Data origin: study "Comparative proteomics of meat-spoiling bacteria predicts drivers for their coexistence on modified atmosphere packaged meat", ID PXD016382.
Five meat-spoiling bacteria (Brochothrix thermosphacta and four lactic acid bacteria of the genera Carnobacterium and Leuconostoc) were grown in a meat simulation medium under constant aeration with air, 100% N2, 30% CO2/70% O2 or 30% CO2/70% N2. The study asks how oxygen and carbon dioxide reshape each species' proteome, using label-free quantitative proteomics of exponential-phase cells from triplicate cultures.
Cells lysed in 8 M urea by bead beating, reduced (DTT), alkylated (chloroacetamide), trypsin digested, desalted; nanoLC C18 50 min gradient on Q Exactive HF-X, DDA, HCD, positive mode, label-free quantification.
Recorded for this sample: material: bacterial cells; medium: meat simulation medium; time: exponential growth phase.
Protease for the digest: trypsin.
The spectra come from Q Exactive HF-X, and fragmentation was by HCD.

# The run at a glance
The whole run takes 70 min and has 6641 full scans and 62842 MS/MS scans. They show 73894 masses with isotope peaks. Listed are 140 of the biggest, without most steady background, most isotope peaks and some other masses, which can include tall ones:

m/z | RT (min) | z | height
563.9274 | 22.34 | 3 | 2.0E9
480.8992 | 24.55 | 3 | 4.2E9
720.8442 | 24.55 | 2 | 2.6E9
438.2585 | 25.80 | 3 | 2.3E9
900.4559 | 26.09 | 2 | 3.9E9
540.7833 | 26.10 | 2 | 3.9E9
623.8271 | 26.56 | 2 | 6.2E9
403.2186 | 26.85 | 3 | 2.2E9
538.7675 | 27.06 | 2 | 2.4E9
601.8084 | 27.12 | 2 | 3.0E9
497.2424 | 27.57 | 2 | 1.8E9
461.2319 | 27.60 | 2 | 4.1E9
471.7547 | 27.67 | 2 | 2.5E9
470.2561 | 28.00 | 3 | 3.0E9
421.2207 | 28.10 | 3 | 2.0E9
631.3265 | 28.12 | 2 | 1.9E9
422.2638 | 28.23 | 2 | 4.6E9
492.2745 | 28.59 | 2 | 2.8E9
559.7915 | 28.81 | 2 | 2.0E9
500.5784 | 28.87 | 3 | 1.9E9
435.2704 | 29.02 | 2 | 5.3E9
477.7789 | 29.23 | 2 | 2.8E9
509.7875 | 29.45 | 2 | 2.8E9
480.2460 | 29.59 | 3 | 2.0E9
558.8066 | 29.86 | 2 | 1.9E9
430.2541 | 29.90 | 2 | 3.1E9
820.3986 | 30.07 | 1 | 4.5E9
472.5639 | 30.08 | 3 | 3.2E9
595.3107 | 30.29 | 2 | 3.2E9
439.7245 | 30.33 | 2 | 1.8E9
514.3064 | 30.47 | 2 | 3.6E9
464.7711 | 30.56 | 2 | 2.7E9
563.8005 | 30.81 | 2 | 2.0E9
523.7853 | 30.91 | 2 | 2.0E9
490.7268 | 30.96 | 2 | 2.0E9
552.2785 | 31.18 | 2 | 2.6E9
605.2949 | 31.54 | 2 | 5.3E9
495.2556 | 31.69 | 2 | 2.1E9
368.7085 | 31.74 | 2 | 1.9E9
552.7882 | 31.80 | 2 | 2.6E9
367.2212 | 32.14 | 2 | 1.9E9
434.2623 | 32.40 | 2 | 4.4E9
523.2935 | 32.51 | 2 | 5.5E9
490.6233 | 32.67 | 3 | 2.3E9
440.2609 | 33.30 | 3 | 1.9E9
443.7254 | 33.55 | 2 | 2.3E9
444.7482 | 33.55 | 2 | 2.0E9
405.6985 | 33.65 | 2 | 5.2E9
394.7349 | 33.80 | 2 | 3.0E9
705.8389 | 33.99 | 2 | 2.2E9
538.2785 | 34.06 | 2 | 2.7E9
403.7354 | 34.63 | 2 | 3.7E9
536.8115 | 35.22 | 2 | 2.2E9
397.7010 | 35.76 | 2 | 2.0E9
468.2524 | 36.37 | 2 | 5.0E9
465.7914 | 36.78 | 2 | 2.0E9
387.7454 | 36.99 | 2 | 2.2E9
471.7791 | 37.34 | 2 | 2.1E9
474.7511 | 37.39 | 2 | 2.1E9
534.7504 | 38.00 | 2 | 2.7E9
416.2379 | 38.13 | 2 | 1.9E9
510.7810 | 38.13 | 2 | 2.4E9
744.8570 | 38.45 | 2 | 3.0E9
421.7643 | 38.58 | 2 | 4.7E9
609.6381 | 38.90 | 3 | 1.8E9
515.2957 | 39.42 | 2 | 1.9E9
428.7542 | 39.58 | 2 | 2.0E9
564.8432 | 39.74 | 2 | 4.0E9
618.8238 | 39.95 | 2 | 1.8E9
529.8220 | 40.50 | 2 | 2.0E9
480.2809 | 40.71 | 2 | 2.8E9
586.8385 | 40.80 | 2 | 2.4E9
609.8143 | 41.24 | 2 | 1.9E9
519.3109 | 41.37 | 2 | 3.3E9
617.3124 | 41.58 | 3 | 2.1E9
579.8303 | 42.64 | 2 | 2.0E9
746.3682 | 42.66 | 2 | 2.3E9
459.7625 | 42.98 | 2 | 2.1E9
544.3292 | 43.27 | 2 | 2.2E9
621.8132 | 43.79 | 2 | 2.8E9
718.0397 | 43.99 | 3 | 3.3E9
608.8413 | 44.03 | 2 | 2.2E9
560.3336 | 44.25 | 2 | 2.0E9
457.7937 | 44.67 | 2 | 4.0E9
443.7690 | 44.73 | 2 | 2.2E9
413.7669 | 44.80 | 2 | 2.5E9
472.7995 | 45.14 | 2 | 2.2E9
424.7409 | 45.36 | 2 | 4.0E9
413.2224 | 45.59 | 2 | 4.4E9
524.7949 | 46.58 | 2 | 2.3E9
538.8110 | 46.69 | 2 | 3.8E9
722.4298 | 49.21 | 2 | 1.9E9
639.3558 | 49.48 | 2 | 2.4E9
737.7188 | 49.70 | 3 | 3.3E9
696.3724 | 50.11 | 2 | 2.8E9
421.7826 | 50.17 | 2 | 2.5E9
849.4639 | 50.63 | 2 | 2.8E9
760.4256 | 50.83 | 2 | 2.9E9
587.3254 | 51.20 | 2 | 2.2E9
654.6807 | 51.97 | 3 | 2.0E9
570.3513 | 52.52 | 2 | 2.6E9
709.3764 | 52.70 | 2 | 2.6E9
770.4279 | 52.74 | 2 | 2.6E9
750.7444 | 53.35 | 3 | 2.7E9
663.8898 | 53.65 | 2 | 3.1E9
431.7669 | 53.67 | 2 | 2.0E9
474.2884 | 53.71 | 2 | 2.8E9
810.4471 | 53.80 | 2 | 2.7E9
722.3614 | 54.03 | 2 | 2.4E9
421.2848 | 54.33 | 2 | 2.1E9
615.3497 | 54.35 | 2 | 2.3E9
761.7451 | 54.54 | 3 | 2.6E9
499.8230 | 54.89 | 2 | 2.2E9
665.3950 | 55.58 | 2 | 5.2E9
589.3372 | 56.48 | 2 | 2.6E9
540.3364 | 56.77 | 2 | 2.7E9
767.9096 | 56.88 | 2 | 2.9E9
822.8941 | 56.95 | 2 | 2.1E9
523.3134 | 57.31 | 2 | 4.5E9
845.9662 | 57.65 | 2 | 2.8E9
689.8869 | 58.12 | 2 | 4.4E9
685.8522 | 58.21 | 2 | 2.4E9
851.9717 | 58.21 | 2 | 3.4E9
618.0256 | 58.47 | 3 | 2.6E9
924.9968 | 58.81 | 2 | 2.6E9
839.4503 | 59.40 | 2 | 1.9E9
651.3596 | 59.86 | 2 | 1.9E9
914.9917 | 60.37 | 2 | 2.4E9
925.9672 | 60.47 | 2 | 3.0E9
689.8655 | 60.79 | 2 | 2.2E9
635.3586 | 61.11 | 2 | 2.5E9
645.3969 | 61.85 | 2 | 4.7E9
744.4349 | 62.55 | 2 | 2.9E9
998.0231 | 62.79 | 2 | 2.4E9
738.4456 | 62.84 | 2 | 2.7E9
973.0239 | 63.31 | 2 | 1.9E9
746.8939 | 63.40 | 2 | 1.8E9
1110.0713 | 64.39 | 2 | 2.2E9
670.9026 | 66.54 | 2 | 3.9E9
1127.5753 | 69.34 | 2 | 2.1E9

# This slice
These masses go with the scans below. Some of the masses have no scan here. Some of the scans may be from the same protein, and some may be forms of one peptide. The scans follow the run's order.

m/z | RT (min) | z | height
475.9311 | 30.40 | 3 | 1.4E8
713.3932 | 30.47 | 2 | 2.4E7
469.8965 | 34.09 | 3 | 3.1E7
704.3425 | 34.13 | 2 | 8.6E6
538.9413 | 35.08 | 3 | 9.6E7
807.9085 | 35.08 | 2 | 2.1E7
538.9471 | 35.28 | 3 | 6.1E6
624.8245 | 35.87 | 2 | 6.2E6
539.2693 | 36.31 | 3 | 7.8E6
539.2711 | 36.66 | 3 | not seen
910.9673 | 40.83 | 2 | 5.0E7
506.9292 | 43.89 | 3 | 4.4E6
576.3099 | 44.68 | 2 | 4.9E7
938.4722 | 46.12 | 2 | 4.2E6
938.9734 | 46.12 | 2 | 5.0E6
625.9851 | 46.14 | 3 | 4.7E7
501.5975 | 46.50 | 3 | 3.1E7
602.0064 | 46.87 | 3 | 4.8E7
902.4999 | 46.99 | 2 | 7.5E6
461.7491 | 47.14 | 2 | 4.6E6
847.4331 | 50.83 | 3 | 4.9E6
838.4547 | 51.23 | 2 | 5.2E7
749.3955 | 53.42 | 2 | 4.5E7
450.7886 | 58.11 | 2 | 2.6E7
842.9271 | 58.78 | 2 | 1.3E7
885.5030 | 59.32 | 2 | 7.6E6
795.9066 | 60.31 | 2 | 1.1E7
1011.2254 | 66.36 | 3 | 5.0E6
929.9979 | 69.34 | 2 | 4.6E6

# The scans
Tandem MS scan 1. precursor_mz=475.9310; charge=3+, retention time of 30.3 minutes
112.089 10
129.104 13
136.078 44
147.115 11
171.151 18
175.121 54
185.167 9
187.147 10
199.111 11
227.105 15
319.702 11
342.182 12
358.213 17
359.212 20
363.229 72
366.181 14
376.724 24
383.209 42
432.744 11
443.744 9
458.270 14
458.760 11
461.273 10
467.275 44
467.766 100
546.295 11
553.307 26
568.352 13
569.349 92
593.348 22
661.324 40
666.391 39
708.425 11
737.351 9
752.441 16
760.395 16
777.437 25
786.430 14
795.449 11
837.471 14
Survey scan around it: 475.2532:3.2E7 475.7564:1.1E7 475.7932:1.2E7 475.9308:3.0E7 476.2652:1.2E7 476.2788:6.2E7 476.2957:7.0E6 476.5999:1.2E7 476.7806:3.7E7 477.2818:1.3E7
Top candidate: TPKPEIVDQEAAK [almost certain, 99%]
Fragment matches: y1-H2O at 129.104; y1 at 147.115; b2 at 199.111; y5 at 546.295; b5 at 553.307; y6 at 661.324; b6 at 666.391; y7 at 760.395

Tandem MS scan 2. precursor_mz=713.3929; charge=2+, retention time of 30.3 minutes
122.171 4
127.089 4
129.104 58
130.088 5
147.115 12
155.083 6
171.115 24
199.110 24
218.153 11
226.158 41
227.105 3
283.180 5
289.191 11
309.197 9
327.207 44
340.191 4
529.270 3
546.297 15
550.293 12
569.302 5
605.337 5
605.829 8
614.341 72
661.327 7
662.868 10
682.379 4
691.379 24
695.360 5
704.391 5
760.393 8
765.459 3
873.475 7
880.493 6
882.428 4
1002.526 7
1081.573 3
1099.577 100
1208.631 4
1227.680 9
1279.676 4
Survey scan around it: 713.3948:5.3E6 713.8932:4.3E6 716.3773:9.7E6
Same neutral mass as scan 1, in a different charge state and at about the same time. Shared peaks include that scan's b2, y1, y5, y6 and y7.
Top candidate: TPKPEIVDQEAAK [almost certain, 99%]
Fragment matches: y1-H2O at 129.104; y1-NH3 at 130.088; y1 at 147.115; a2 at 171.115; b2 at 199.110; y2 at 218.153; internal PK at 226.158; internal PE at 227.105; y3 at 289.191; b3-H2O at 309.197; b3 at 327.207; internal PEI at 340.191; y5-NH3 at 529.270; y5 at 546.297; y10 2+ at 550.293; b10 2+ at 569.302; y11-H2O 2+ at 605.337; y11-NH3 2+ at 605.829; y11 2+ at 614.341; y6 at 661.327; y12 2+ at 662.868; p-H2O 2+ at 704.391; y7 at 760.393; b7 at 765.459; y8 at 873.475; b8 at 880.493; y9 at 1002.526; y10-H2O at 1081.573; y10 at 1099.577; b11 at 1208.631; y11 at 1227.680; b12 at 1279.676

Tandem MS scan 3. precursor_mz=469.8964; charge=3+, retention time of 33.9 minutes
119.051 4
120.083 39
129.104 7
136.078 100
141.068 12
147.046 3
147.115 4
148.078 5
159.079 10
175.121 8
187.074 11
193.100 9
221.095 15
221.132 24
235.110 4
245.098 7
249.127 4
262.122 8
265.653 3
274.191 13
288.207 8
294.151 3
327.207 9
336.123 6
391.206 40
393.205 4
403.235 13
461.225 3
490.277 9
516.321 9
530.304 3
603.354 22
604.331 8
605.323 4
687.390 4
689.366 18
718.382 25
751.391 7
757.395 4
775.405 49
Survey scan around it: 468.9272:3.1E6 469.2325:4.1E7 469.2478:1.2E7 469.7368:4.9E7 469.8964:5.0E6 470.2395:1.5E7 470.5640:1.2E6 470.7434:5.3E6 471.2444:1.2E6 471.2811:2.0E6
Top candidate: EFHETFSPATNK [about even, 55%]
Fragment matches: immonium F at 120.083; y1-H2O at 129.104; y1 at 147.115; a2 at 249.127; y5 2+ at 265.653

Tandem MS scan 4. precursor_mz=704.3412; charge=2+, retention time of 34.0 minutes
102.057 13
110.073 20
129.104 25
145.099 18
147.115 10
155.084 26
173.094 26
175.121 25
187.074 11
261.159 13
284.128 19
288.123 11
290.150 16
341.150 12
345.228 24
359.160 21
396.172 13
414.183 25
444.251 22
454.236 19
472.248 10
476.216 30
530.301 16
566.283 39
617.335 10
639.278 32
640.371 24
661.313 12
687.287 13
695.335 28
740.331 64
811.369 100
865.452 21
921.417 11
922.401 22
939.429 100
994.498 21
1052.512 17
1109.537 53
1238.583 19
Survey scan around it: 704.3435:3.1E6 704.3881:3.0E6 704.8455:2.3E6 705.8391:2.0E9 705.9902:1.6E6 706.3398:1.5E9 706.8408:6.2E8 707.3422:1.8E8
Top candidate: EFHETFSPATNK [almost certain, 99%]
Fragment matches: a1 at 102.057; immonium H at 110.073; y1-H2O at 129.104; y1 at 147.115; y2 at 261.159; b3 at 414.183; y5 at 530.301; y10 2+ at 566.283; y6 at 617.335; p-H2O 2+ at 695.335; y8 at 865.452; y9 at 994.498

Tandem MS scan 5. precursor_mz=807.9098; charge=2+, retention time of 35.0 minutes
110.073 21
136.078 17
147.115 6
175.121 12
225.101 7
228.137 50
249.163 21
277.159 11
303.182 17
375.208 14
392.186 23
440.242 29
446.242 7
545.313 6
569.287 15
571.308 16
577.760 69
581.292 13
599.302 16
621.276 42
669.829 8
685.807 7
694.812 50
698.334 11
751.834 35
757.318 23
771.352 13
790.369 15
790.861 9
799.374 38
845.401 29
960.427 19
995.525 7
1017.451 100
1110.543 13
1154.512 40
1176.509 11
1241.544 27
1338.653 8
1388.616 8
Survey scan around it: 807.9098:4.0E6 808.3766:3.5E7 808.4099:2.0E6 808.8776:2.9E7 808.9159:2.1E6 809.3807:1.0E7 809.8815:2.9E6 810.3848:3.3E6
Top candidate: YLDIDANQHVNNAK [highly likely, 90%]
Fragment matches: immonium H at 110.073; immonium Y at 136.078; y1 at 147.115; a2 at 249.163; b2 at 277.159; b3 at 392.186; y4 at 446.242; y5 at 545.313; y12 2+ at 669.829; y9 at 995.525; y10 at 1110.543; y12 at 1338.653
Apparently also in the isolation window: LNFSHGDFEEHGAR (2+, m/z 808.38): y1 at 175.121; b2 at 228.137; y3 at 303.182; b3 at 375.208; y4 at 440.242; y5 at 569.287; b5 at 599.302; y6 at 698.334; b7 at 771.352; y7 at 845.401; y8 at 960.427; y9 at 1017.451; y10 at 1154.512; b10 at 1176.509; y11 at 1241.544; y12 at 1388.616

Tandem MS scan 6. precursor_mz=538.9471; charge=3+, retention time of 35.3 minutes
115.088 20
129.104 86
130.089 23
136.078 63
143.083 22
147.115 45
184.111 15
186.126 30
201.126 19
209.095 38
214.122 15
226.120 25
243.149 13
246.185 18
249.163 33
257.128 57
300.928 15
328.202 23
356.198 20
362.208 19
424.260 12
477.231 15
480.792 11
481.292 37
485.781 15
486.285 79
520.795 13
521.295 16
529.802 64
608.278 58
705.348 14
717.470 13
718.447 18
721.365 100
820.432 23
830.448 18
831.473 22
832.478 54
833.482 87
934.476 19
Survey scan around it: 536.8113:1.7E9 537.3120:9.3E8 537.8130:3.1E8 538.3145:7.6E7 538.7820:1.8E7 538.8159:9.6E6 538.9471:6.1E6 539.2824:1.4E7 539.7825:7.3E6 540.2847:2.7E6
Top candidate: YLDIDANQHVNNAK [about even, 50%]
Fragment matches: y1-NH3 at 130.089; immonium Y at 136.078; y1 at 147.115; y2-NH3 at 201.126; a2 at 249.163

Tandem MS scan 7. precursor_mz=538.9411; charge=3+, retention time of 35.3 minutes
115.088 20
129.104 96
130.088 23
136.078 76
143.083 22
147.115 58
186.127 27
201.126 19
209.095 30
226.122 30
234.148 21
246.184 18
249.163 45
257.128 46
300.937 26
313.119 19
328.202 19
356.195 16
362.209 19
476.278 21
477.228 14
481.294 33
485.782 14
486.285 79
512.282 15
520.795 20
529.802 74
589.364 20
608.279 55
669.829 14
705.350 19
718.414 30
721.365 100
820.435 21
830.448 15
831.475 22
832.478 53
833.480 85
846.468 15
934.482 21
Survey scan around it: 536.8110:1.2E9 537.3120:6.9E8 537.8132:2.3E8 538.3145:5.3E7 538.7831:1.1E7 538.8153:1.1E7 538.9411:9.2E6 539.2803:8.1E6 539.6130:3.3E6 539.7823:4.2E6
Top candidate: YLDIDANQHVNNAK [about even, 60%]
Fragment matches: y1-NH3 at 130.088; immonium Y at 136.078; y1 at 147.115; y2-NH3 at 201.126; a2 at 249.163; y12 2+ at 669.829

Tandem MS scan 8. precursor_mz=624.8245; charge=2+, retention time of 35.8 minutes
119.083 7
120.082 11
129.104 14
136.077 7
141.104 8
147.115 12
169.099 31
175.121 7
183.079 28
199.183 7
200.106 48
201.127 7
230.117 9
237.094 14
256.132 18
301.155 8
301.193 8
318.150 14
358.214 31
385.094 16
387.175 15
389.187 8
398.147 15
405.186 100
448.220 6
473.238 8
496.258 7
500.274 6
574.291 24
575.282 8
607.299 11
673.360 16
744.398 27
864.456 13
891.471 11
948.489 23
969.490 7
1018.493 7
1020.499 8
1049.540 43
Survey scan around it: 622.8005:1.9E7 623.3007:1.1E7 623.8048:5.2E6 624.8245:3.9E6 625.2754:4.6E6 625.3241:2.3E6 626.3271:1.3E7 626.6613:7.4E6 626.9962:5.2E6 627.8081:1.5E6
Top candidate: AQTGFAVTDGPGK [almost certain, 99%]
Fragment matches: immonium F at 120.082; y1-H2O at 129.104; y1 at 147.115; b2-NH3 at 183.079; b2 at 200.106; internal VT at 201.127; internal QT at 230.117; b3 at 301.155; y3 at 301.193; y4 at 358.214; y5 at 473.238; y6 at 574.291; y7 at 673.360; y8 at 744.398; y9 at 891.471; y10 at 948.489; y11 at 1049.540

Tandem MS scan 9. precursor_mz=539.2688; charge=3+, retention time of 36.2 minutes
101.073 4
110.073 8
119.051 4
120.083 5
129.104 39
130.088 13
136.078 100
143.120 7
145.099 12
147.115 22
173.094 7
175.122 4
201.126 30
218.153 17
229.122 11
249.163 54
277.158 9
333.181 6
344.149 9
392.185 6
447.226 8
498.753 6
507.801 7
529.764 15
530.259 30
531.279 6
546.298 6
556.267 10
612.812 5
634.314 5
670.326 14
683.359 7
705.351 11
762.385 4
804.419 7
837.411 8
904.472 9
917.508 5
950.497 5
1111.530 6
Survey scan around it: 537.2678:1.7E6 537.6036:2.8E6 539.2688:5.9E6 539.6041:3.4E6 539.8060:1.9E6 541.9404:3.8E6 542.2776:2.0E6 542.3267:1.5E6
Against scan 5, the neutral mass is about 0.98 Da heavier. Recurring here: that scan's b2, b3 and y1. Moved by the same mass, divided by the ion's charge: that scan's y4 to 447.226, y5 to 546.298, y10 to 1111.530, y12 2+ to 670.326.
Top candidate: YLDIDANQHVNN[+0.9840]AK [highly likely, 95%]
Fragment matches: immonium Q at 101.073; immonium H at 110.073; y1-H2O at 129.104; y1-NH3 at 130.088; immonium Y at 136.078; y1 at 147.115; y2-NH3 at 201.126; y2 at 218.153; internal LD at 229.122; a2 at 249.163; b2 at 277.158; y3 at 333.181; internal DID at 344.149; b3 at 392.185; y4 at 447.226; y9 2+ at 498.753; y5 at 546.298; y10 2+ at 556.267; y11 2+ at 612.812; y12 2+ at 670.326; y6 at 683.359; y10 at 1111.530

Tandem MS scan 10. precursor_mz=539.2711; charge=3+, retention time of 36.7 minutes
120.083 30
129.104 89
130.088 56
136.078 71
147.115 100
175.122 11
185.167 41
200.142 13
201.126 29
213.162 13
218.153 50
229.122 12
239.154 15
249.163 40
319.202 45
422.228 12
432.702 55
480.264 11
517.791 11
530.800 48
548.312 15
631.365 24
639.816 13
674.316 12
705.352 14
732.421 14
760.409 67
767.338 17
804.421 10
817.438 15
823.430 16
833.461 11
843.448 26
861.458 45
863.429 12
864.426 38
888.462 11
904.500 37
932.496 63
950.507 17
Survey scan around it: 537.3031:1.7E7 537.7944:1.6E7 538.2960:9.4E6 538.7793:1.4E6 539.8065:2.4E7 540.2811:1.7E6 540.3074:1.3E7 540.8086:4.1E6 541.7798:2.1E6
Top candidate: unknown

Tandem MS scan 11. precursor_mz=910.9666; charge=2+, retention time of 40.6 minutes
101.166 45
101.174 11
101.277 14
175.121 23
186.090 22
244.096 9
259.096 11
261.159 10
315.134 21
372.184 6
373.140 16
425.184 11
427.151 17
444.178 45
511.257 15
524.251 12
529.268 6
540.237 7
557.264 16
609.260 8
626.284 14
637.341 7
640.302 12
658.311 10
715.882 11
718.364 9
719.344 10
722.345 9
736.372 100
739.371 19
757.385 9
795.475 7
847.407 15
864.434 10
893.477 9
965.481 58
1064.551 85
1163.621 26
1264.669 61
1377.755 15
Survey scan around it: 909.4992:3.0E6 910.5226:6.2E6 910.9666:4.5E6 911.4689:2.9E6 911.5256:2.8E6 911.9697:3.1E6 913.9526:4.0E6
Top candidate: ANEEITVVTQPQSYNK [almost certain, 99%]
Fragment matches: b2 at 186.090; internal NE at 244.096; internal EE at 259.096; y2 at 261.159; b3 at 315.134; internal EEI at 372.184; internal NEE at 373.140; b4-NH3 at 427.151; b4 at 444.178; y4 at 511.257; a5 at 529.268; b5-NH3 at 540.237; b5 at 557.264; b6-H2O at 640.302; b6 at 658.311; y6-H2O at 718.364; y6-NH3 at 719.344; y6 at 736.372; b7-H2O at 739.371; b7 at 757.385; y7-NH3 at 847.407; y7 at 864.434; y8 at 965.481; y9 at 1064.551; y10 at 1163.621; y11 at 1264.669; y12 at 1377.755

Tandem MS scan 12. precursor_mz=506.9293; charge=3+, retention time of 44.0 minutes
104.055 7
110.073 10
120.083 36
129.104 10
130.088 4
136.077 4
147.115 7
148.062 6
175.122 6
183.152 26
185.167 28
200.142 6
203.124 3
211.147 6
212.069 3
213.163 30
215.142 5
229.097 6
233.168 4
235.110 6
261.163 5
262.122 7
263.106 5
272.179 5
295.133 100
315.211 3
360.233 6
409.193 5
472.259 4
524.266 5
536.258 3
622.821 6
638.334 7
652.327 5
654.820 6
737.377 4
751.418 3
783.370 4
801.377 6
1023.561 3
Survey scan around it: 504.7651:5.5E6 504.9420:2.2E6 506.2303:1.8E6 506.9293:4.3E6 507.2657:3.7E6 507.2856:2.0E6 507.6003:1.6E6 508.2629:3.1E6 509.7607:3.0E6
Top candidate: PIFNFVHQANM[+15.9949]GK [highly likely, 85%]
Fragment matches: immonium M at 104.055; immonium H at 110.073; immonium F at 120.083; y1-H2O at 129.104; y1-NH3 at 130.088; y1 at 147.115; a2 at 183.152; b2 at 211.147; internal FNF at 409.193; b4 at 472.259; y9 2+ at 524.266; y5 at 536.258; y11-CH4SO 2+ at 622.821; y11 2+ at 654.820; y7-CH4SO at 737.377; y7 at 801.377

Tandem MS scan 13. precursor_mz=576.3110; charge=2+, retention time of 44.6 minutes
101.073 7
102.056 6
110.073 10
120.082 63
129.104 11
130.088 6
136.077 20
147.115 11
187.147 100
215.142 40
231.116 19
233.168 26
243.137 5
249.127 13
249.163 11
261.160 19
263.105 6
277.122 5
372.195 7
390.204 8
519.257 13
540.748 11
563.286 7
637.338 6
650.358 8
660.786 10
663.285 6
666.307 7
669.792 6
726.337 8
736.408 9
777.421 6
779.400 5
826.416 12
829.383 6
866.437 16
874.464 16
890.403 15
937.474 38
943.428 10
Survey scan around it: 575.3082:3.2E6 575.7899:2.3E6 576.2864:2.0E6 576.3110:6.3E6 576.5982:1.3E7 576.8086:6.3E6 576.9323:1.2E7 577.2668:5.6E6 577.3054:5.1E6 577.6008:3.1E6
Top candidate: TLASEFEQVK [almost certain, 99%]
Fragment matches: immonium Q at 101.073; immonium E at 102.056; immonium F at 120.082; y1-H2O at 129.104; y1-NH3 at 130.088; y1 at 147.115; a2 at 187.147; b2 at 215.142; internal EF-CO at 249.127; internal EF at 277.122; y6 2+ at 390.204; y5 at 650.358; y6 at 779.400; y7 at 866.437; y8 at 937.474

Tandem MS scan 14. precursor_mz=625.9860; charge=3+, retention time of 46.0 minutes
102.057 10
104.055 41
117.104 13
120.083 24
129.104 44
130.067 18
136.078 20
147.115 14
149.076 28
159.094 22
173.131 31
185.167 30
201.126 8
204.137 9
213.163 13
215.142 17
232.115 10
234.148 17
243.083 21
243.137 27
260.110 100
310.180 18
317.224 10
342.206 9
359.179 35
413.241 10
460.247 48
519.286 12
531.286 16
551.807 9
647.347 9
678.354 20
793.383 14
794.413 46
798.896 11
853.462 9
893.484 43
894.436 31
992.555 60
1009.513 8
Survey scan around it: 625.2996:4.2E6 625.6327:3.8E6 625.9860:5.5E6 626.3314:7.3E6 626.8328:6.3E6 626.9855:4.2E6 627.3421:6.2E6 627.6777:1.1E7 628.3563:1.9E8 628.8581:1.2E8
Top candidate: VLKPDNWETDFAPESK [almost certain, 99%]
Fragment matches: immonium E at 102.057; immonium F at 120.083; y1-H2O at 129.104; y1 at 147.115; immonium W at 159.094; a2 at 185.167; b2 at 213.163; y2 at 234.148; y4 at 460.247; y5 at 531.286; y6 at 678.354; y7 at 793.383; b7 at 853.462; y8 at 894.436

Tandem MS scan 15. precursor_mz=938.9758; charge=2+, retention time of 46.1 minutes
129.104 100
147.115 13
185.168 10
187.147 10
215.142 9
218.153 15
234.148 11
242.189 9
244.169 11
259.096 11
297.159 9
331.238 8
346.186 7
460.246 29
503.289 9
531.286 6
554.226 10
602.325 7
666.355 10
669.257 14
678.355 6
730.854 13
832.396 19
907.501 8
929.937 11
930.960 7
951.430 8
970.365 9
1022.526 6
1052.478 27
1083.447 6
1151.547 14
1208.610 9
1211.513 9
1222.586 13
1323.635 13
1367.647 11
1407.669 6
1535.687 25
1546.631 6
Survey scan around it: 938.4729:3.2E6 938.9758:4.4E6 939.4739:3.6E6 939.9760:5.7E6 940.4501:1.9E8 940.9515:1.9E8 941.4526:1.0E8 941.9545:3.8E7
Top candidate: VLKPDNWETDFAPESK at M+1 [highly likely, 90%]
Fragment matches: y1-H2O at 129.104; y1 at 147.115; a2 at 185.168; y2 at 234.148; y4 at 460.246; y5 at 531.286; y6 at 678.355; y14 2+ at 832.396; y13 at 1535.687

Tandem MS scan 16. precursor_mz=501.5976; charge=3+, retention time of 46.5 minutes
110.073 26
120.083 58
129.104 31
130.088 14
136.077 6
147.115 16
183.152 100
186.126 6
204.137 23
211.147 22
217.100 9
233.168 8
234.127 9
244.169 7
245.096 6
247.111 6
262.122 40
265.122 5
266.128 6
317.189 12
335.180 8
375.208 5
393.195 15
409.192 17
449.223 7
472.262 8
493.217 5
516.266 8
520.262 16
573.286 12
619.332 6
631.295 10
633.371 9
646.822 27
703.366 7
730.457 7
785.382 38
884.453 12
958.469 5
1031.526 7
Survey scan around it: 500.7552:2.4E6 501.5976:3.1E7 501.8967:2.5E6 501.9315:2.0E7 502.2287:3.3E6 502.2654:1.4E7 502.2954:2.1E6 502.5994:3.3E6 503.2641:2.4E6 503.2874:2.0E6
Against scan 12, the neutral mass is about 16.00 Da lighter. Recurring here: that scan's b2, b4 and y1. Moved by the same mass, divided by the ion's charge: scan 12's y5 to 520.262, y7 to 785.382, y9 2+ to 516.266, y11 2+ to 646.822.
Top candidate: PIFNFVHQANMGK [almost certain, 99%]
Fragment matches: immonium H at 110.073; immonium F at 120.083; y1-H2O at 129.104; y1-NH3 at 130.088; y1 at 147.115; a2 at 183.152; y2-H2O at 186.126; y2 at 204.137; b2 at 211.147; internal FN-CO at 234.127; internal FN at 262.122; internal HQ at 266.128; y3 at 335.180; internal IFN at 375.208; y7 2+ at 393.195; internal FNF at 409.192; y4 at 449.223; b4 at 472.262; y9 2+ at 516.266; y5 at 520.262; y10 2+ at 573.286; b5 at 619.332; y6-NH3 at 631.295; y11 2+ at 646.822; y12 2+ at 703.366; y7 at 785.382; y8 at 884.453; y9 at 1031.526

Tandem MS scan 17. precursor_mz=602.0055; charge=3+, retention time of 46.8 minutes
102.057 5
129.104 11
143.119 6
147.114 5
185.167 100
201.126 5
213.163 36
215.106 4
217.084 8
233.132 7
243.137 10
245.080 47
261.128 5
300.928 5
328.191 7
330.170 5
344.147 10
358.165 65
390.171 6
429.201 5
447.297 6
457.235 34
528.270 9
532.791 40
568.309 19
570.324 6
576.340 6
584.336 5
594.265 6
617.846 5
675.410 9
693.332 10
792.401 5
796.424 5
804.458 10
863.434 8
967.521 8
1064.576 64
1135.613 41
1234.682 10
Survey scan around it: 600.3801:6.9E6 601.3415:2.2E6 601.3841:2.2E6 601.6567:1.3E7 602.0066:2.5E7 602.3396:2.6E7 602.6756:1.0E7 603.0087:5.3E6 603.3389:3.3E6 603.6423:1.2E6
Top candidate: IVDELVAPYEVEATKK [almost certain, 99%]
Fragment matches: immonium E at 102.057; y1-H2O at 129.104; y1 at 147.114; a2 at 185.167; b2 at 213.163; internal VD at 215.106; internal DE-CO at 217.084; internal PY-CO at 233.132; internal EL at 243.137; internal DE at 245.080; internal PY at 261.128; b3 at 328.191; internal VDE at 344.147; internal DEL at 358.165; internal PYE at 390.171; internal EVEA at 429.201; y4 at 447.297; b4 at 457.235; y9 2+ at 532.791; y10 2+ at 568.309; b5 at 570.324; y5 at 576.340; y11 2+ at 617.846; y6 at 675.410; y14 2+ at 796.424; y7 at 804.458; y8 at 967.521; y9 at 1064.576; y10 at 1135.613; y11 at 1234.682

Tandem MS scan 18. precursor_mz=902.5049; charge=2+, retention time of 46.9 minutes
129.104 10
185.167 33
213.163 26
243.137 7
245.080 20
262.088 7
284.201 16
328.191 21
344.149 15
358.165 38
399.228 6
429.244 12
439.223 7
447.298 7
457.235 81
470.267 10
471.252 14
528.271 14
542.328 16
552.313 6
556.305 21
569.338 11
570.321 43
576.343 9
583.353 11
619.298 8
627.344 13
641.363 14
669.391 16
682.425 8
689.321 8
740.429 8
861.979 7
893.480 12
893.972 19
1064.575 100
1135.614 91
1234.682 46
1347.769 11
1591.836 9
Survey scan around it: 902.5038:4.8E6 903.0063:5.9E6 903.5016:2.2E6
The same neutral mass as scan 17, at another charge and at about the same time. Shared peaks include scan 17's b3, b4, b5, y4, y5, y9, y10 and y11.
Top candidate: IVDELVAPYEVEATKK [almost certain, 99%]
Fragment matches: y1-H2O at 129.104; a2 at 185.167; b2 at 213.163; internal EL at 243.137; internal DE at 245.080; internal LVA at 284.201; b3 at 328.191; internal VDE at 344.149; internal DEL at 358.165; b4-H2O at 439.223; y4 at 447.298; b4 at 457.235; a5 at 542.328; b5-H2O at 552.313; b5 at 570.321; y5 at 576.343; b6 at 669.391; internal PYEVEA at 689.321; b7 at 740.429; y9 at 1064.575; y10 at 1135.614; y11 at 1234.682; y12 at 1347.769; y14 at 1591.836

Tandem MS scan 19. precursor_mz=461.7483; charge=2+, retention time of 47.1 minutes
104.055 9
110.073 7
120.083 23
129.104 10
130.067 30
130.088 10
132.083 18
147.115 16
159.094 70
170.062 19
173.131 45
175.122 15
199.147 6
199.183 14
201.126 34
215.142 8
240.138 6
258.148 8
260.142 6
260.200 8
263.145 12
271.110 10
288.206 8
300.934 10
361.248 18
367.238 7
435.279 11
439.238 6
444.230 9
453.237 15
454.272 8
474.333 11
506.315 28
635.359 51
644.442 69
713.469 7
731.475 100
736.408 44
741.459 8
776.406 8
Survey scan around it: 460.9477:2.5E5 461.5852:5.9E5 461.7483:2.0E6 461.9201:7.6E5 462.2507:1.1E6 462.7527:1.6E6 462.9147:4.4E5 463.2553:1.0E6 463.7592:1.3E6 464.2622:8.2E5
Top candidate: WTEAFLR [almost certain, 99%]
Fragment matches: immonium F at 120.083; immonium W at 159.094; y1 at 175.122; a2 at 260.142; y2 at 288.206; y3 at 435.279; p-NH3 2+ at 453.237; y4 at 506.315; y5 at 635.359; y6 at 736.408

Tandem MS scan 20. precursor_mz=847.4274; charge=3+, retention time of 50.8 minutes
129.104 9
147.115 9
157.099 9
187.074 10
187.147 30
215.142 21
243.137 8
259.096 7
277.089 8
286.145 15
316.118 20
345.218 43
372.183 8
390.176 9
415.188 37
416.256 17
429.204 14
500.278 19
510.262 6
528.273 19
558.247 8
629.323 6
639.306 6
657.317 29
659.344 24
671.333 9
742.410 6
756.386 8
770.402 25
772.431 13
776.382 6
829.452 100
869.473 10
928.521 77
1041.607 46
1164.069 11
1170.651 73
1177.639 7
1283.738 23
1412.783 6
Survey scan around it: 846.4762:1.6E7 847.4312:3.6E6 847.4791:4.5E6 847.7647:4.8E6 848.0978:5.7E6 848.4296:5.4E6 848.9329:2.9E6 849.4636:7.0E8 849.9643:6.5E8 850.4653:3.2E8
Top candidate: TLASEFEQVKEFHETFSPATNK [about even, 60%]
Fragment matches: y1 at 147.115; a2 at 187.147; b2 at 215.142

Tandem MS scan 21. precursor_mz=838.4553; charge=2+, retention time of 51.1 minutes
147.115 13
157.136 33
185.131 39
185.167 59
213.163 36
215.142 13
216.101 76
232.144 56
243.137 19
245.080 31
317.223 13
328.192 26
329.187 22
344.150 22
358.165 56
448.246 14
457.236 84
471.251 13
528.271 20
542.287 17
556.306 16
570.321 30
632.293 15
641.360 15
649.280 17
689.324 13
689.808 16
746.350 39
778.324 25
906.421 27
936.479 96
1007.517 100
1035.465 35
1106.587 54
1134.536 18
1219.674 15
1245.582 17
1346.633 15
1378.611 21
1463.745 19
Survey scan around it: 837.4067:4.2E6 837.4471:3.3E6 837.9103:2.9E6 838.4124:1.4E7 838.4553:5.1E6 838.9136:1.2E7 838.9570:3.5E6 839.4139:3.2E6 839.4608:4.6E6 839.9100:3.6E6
Compared with scan 17, this peptide measures about 128.10 Da lighter. The peaks in common include scan 17's b2, b3, b4, b5 and y1. Shifted by that mass: that scan's y5 to 448.246 (y4 here), y9 to 936.479 (y8 here), y10 to 1007.517 (y9 here), y11 to 1106.587 (y10 here).
Top candidate: IVDELVAPYEVEATK [almost certain, 99%]
Fragment matches: y1 at 147.115; a2 at 185.167; b2 at 213.163; internal EL-CO at 215.142; internal EL at 243.137; internal DE at 245.080; b3 at 328.192; internal VDE at 344.150; internal DEL at 358.165; y4 at 448.246; b4 at 457.236; b5 at 570.321; internal PYEVEA at 689.324; y8 at 936.479; y9 at 1007.517; y10 at 1106.587; y11 at 1219.674; y13 at 1463.745
Apparently also in the isolation window: AIIDEVEKEMNGDGR (2+, m/z 838.42): b2 at 185.131; y2 at 232.144; b5 at 542.287; b6 at 641.360; y6 at 649.280; y7 at 778.324; y8 at 906.421; y9 at 1035.465; y10 at 1134.536; y12 at 1378.611

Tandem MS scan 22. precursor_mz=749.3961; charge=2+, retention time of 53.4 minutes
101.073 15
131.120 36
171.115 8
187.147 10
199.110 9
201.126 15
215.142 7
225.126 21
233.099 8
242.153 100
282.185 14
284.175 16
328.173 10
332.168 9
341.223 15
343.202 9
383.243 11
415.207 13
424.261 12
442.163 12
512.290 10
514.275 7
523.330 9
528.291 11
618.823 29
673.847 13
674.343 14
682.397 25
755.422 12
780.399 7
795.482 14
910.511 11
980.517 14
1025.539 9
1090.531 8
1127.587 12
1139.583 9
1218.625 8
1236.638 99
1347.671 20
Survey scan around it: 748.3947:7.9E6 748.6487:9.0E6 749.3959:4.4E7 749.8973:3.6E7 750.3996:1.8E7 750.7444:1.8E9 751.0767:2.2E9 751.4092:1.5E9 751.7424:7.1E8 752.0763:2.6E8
Top candidate: TPTAFTVEEALYR [highly likely, 90%]
Fragment matches: a2 at 171.115; b2 at 199.110; y6 at 780.399; y8 at 980.517; y9 at 1127.587

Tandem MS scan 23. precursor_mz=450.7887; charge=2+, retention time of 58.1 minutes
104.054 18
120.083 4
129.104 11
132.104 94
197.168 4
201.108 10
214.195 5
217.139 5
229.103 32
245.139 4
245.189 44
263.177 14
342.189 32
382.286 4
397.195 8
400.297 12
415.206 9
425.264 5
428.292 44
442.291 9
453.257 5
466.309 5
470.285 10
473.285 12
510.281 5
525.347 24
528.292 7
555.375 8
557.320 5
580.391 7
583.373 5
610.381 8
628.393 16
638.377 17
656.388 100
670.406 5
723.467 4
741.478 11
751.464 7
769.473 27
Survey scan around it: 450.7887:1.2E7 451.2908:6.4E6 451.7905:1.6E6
Top candidate: KISVPMLL [highly likely, 95%]
Fragment matches: immonium M at 104.054; y1 at 132.104; internal PM-CO at 201.108; a2 at 214.195; internal PM at 229.103; y2 at 245.189; b5 2+ at 263.177; internal PML at 342.189; a4 at 400.297; internal SVPM at 415.206; b4 at 428.292; y4 at 473.285; b5 at 525.347; a6 at 628.393; b6-H2O at 638.377; b6 at 656.388; a7 at 741.478; b7-H2O at 751.464; b7 at 769.473

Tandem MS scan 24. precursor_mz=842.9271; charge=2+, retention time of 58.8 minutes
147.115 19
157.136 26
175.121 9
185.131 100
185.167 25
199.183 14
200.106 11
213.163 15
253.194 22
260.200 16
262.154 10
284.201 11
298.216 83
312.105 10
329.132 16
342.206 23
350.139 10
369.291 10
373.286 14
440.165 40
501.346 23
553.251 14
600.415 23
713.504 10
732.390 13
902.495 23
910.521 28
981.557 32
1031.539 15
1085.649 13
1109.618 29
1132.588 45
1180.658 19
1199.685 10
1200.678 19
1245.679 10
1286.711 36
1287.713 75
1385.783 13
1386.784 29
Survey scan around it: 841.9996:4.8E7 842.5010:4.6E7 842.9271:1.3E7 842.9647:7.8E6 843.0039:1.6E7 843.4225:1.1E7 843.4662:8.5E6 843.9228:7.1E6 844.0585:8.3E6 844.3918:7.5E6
Top candidate: no peptide assigned

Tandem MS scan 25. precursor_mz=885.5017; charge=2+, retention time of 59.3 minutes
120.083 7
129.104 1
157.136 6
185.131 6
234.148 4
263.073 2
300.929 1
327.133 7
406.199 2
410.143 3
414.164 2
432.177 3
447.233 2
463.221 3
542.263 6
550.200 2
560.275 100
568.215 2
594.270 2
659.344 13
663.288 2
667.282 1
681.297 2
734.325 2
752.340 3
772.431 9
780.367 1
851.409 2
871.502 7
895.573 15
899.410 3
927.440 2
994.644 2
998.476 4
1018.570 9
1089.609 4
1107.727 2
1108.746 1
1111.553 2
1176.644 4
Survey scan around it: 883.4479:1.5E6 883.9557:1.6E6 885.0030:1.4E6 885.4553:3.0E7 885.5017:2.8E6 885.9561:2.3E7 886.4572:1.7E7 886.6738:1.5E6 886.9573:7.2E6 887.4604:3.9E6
Top candidate: SDDGSSILVPPLIISQK at M+1 [about even, 60%]
Fragment matches: y8 at 895.573; y9 at 994.644; y10 at 1107.727

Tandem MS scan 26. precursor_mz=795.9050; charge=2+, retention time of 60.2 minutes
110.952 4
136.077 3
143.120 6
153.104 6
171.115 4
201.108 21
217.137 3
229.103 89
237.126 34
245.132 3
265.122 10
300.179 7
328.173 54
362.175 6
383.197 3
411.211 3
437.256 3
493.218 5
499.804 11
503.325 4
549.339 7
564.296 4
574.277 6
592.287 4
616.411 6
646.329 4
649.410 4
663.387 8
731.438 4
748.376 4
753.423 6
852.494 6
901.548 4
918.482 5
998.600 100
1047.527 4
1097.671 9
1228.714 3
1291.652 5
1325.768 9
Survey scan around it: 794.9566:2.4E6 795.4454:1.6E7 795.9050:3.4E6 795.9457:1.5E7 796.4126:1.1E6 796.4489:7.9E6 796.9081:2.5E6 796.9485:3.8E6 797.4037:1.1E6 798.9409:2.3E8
Top candidate: GIEPFEGLAIMEER [highly likely, 90%]
Fragment matches: a2 at 143.120; b2-H2O at 153.104; b2 at 171.115; y11 2+ at 646.329; y6 at 748.376; y8 at 918.482; y9 at 1047.527; y11 at 1291.652
Apparently also in the isolation window: TYPMVPGIDLSGIVK (2+, m/z 795.45): b2 at 265.122; b3 at 362.175; b4 at 493.218; y5 at 503.325; b5 at 592.287; y6 at 616.411; y7 at 731.438; y9 at 901.548; y10 at 998.600; y11 at 1097.671; y12 at 1228.714; y13 at 1325.768

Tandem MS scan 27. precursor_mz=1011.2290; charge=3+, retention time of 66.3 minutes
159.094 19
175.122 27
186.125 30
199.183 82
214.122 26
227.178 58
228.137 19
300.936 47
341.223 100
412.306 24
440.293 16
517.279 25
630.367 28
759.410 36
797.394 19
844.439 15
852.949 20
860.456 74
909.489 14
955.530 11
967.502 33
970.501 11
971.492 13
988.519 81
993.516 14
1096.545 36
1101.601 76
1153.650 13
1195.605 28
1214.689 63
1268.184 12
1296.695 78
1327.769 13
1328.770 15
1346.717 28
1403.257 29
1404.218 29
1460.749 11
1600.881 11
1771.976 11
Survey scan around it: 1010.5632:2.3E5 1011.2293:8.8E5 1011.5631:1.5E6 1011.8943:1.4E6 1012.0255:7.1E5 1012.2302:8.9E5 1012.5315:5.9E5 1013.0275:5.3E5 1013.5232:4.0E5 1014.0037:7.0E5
Top candidate: LLNVGDDVVAQHGLSWIILQTEINVER [almost certain, 99%]
Fragment matches: immonium W at 159.094; y1 at 175.122; internal NV-CO at 186.125; a2 at 199.183; internal NV at 214.122; b2 at 227.178; internal LN at 228.137; b3 at 341.223; b4 at 440.293; y4 at 517.279; y5 at 630.367; y6 at 759.410; b16-NH3 2+ at 844.439; b16 2+ at 852.949; y7 at 860.456; b17 2+ at 909.489; y8-H2O at 970.501; y8-NH3 at 971.492; y8 at 988.519; y9 at 1101.601; y10 at 1214.689; y22 2+ at 1268.184; y23 2+ at 1296.695; y11 at 1327.769; y11 isotope at 1328.770; y25 2+ at 1403.257; y13 at 1600.881

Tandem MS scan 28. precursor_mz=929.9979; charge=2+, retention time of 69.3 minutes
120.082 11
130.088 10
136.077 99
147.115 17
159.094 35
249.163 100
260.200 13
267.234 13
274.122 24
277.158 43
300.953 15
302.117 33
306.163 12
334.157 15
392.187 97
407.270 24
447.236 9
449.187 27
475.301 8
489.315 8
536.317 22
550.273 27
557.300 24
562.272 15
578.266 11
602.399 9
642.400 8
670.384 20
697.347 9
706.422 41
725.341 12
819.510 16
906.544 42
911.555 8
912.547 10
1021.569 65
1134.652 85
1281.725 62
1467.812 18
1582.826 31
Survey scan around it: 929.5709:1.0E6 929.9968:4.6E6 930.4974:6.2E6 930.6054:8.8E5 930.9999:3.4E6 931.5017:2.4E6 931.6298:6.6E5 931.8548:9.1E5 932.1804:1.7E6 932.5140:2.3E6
Top candidate: YLDWFLDSLGLEFIK [almost certain, 99%]
Fragment matches: immonium F at 120.082; y1-NH3 at 130.088; immonium Y at 136.077; y1 at 147.115; immonium W at 159.094; a2 at 249.163; y2 at 260.200; internal DW-CO at 274.122; b2 at 277.158; internal DW at 302.117; internal WF-CO at 306.163; internal WF at 334.157; b3 at 392.187; y3 at 407.270; internal DWF at 449.187; y4 at 536.317; a4 at 550.273; internal LDWF at 562.272; b4 at 578.266; a5 at 697.347; y6 at 706.422; b5 at 725.341; y7 at 819.510; y8 at 906.544; y9 at 1021.569; y10 at 1134.652; y11 at 1281.725; y12 at 1467.812; y13 at 1582.826

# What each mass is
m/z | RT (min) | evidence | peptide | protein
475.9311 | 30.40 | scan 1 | TPKPEIVDQEAAK | Thioesterase (A0AAW9JLU3)
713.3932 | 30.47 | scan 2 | TPKPEIVDQEAAK | Thioesterase (A0AAW9JLU3)
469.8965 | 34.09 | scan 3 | EFHETFSPATNK (uncertain) | HAD family hydrolase (A0AAW9K8W1), if the peptide is right
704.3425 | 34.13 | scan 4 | EFHETFSPATNK | HAD family hydrolase (A0AAW9K8W1)
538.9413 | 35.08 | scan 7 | YLDIDANQHVNNAK (uncertain) | Thioesterase (A0AAW9JLU3), if the peptide is right
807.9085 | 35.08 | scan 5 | YLDIDANQHVNNAK | Thioesterase (A0AAW9JLU3)
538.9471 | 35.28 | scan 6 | YLDIDANQHVNNAK (uncertain) | Thioesterase (A0AAW9JLU3), if the peptide is right
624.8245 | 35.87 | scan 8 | AQTGFAVTDGPGK | Putative 3-methyladenine DNA glycosylase (A0AAW9JWZ4)
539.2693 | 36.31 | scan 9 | YLDIDANQHVNN[+0.9840]AK | Thioesterase (A0AAW9JLU3)
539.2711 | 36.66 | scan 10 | unknown | -
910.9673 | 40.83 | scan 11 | ANEEITVVTQPQSYNK | Thioesterase (A0AAW9JLU3)
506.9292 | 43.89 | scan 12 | PIFNFVHQANM[+15.9949]GK | HAD family hydrolase (A0AAW9K8W1)
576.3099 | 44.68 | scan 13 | TLASEFEQVK | HAD family hydrolase (A0AAW9K8W1)
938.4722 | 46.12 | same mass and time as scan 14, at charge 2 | VLKPDNWETDFAPESK | HAD family hydrolase (A0AAW9K8W1)
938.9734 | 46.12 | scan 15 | VLKPDNWETDFAPESK at M+1 | HAD family hydrolase (A0AAW9K8W1)
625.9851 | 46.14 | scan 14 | VLKPDNWETDFAPESK | HAD family hydrolase (A0AAW9K8W1)
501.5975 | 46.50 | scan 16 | PIFNFVHQANMGK | HAD family hydrolase (A0AAW9K8W1)
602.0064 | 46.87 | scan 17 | IVDELVAPYEVEATKK | Thioesterase (A0AAW9JLU3)
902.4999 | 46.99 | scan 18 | IVDELVAPYEVEATKK | Thioesterase (A0AAW9JLU3)
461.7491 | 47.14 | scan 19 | WTEAFLR | Putative 3-methyladenine DNA glycosylase (A0AAW9JWZ4)
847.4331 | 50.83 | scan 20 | TLASEFEQVKEFHETFSPATNK (uncertain) | HAD family hydrolase (A0AAW9K8W1), if the peptide is right
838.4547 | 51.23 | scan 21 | IVDELVAPYEVEATK | Thioesterase (A0AAW9JLU3)
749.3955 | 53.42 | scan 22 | TPTAFTVEEALYR | HAD family hydrolase (A0AAW9K8W1)
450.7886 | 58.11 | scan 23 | KISVPMLL | Thioesterase (A0AAW9JLU3)
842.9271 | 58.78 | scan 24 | unknown | -
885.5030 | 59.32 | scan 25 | SDDGSSILVPPLIISQK at M+1 (uncertain) | Putative 3-methyladenine DNA glycosylase (A0AAW9JWZ4), if the peptide is right
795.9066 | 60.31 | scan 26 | GIEPFEGLAIMEER | Putative 3-methyladenine DNA glycosylase (A0AAW9JWZ4)
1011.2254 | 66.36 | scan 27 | LLNVGDDVVAQHGLSWIILQTEINVER | Thioesterase (A0AAW9JLU3)
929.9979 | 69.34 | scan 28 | YLDWFLDSLGLEFIK | Thioesterase (A0AAW9JLU3)

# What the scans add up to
- Scans 1, 2, 5, 9, 11, 17, 18, 21, 23, 27 and 28: 8 peptides of Thioesterase (RAK27_02505, A0AAW9JLU3). These scans cover residues 22-29, 42-68, 72-87, 124-139, 143-155 and 163-191 of its 249 residues. Scans 6 and 7 may belong here too.
- Scans 4, 12, 13, 14, 15, 16 and 22: 5 peptides of HAD family hydrolase (RAK27_16435, A0AAW9K8W1). These scans cover residues 2-36, 115-127 and 143-158 of its 169 residues. Scans 3 and 20 may belong here too.
- Scans 8, 19 and 26: 3 peptides of Putative 3-methyladenine DNA glycosylase (RAK27_05060, A0AAW9JWZ4). These scans cover residues 99-112, 114-126 and 174-180 of its 204 residues. Scan 25 may belong here too.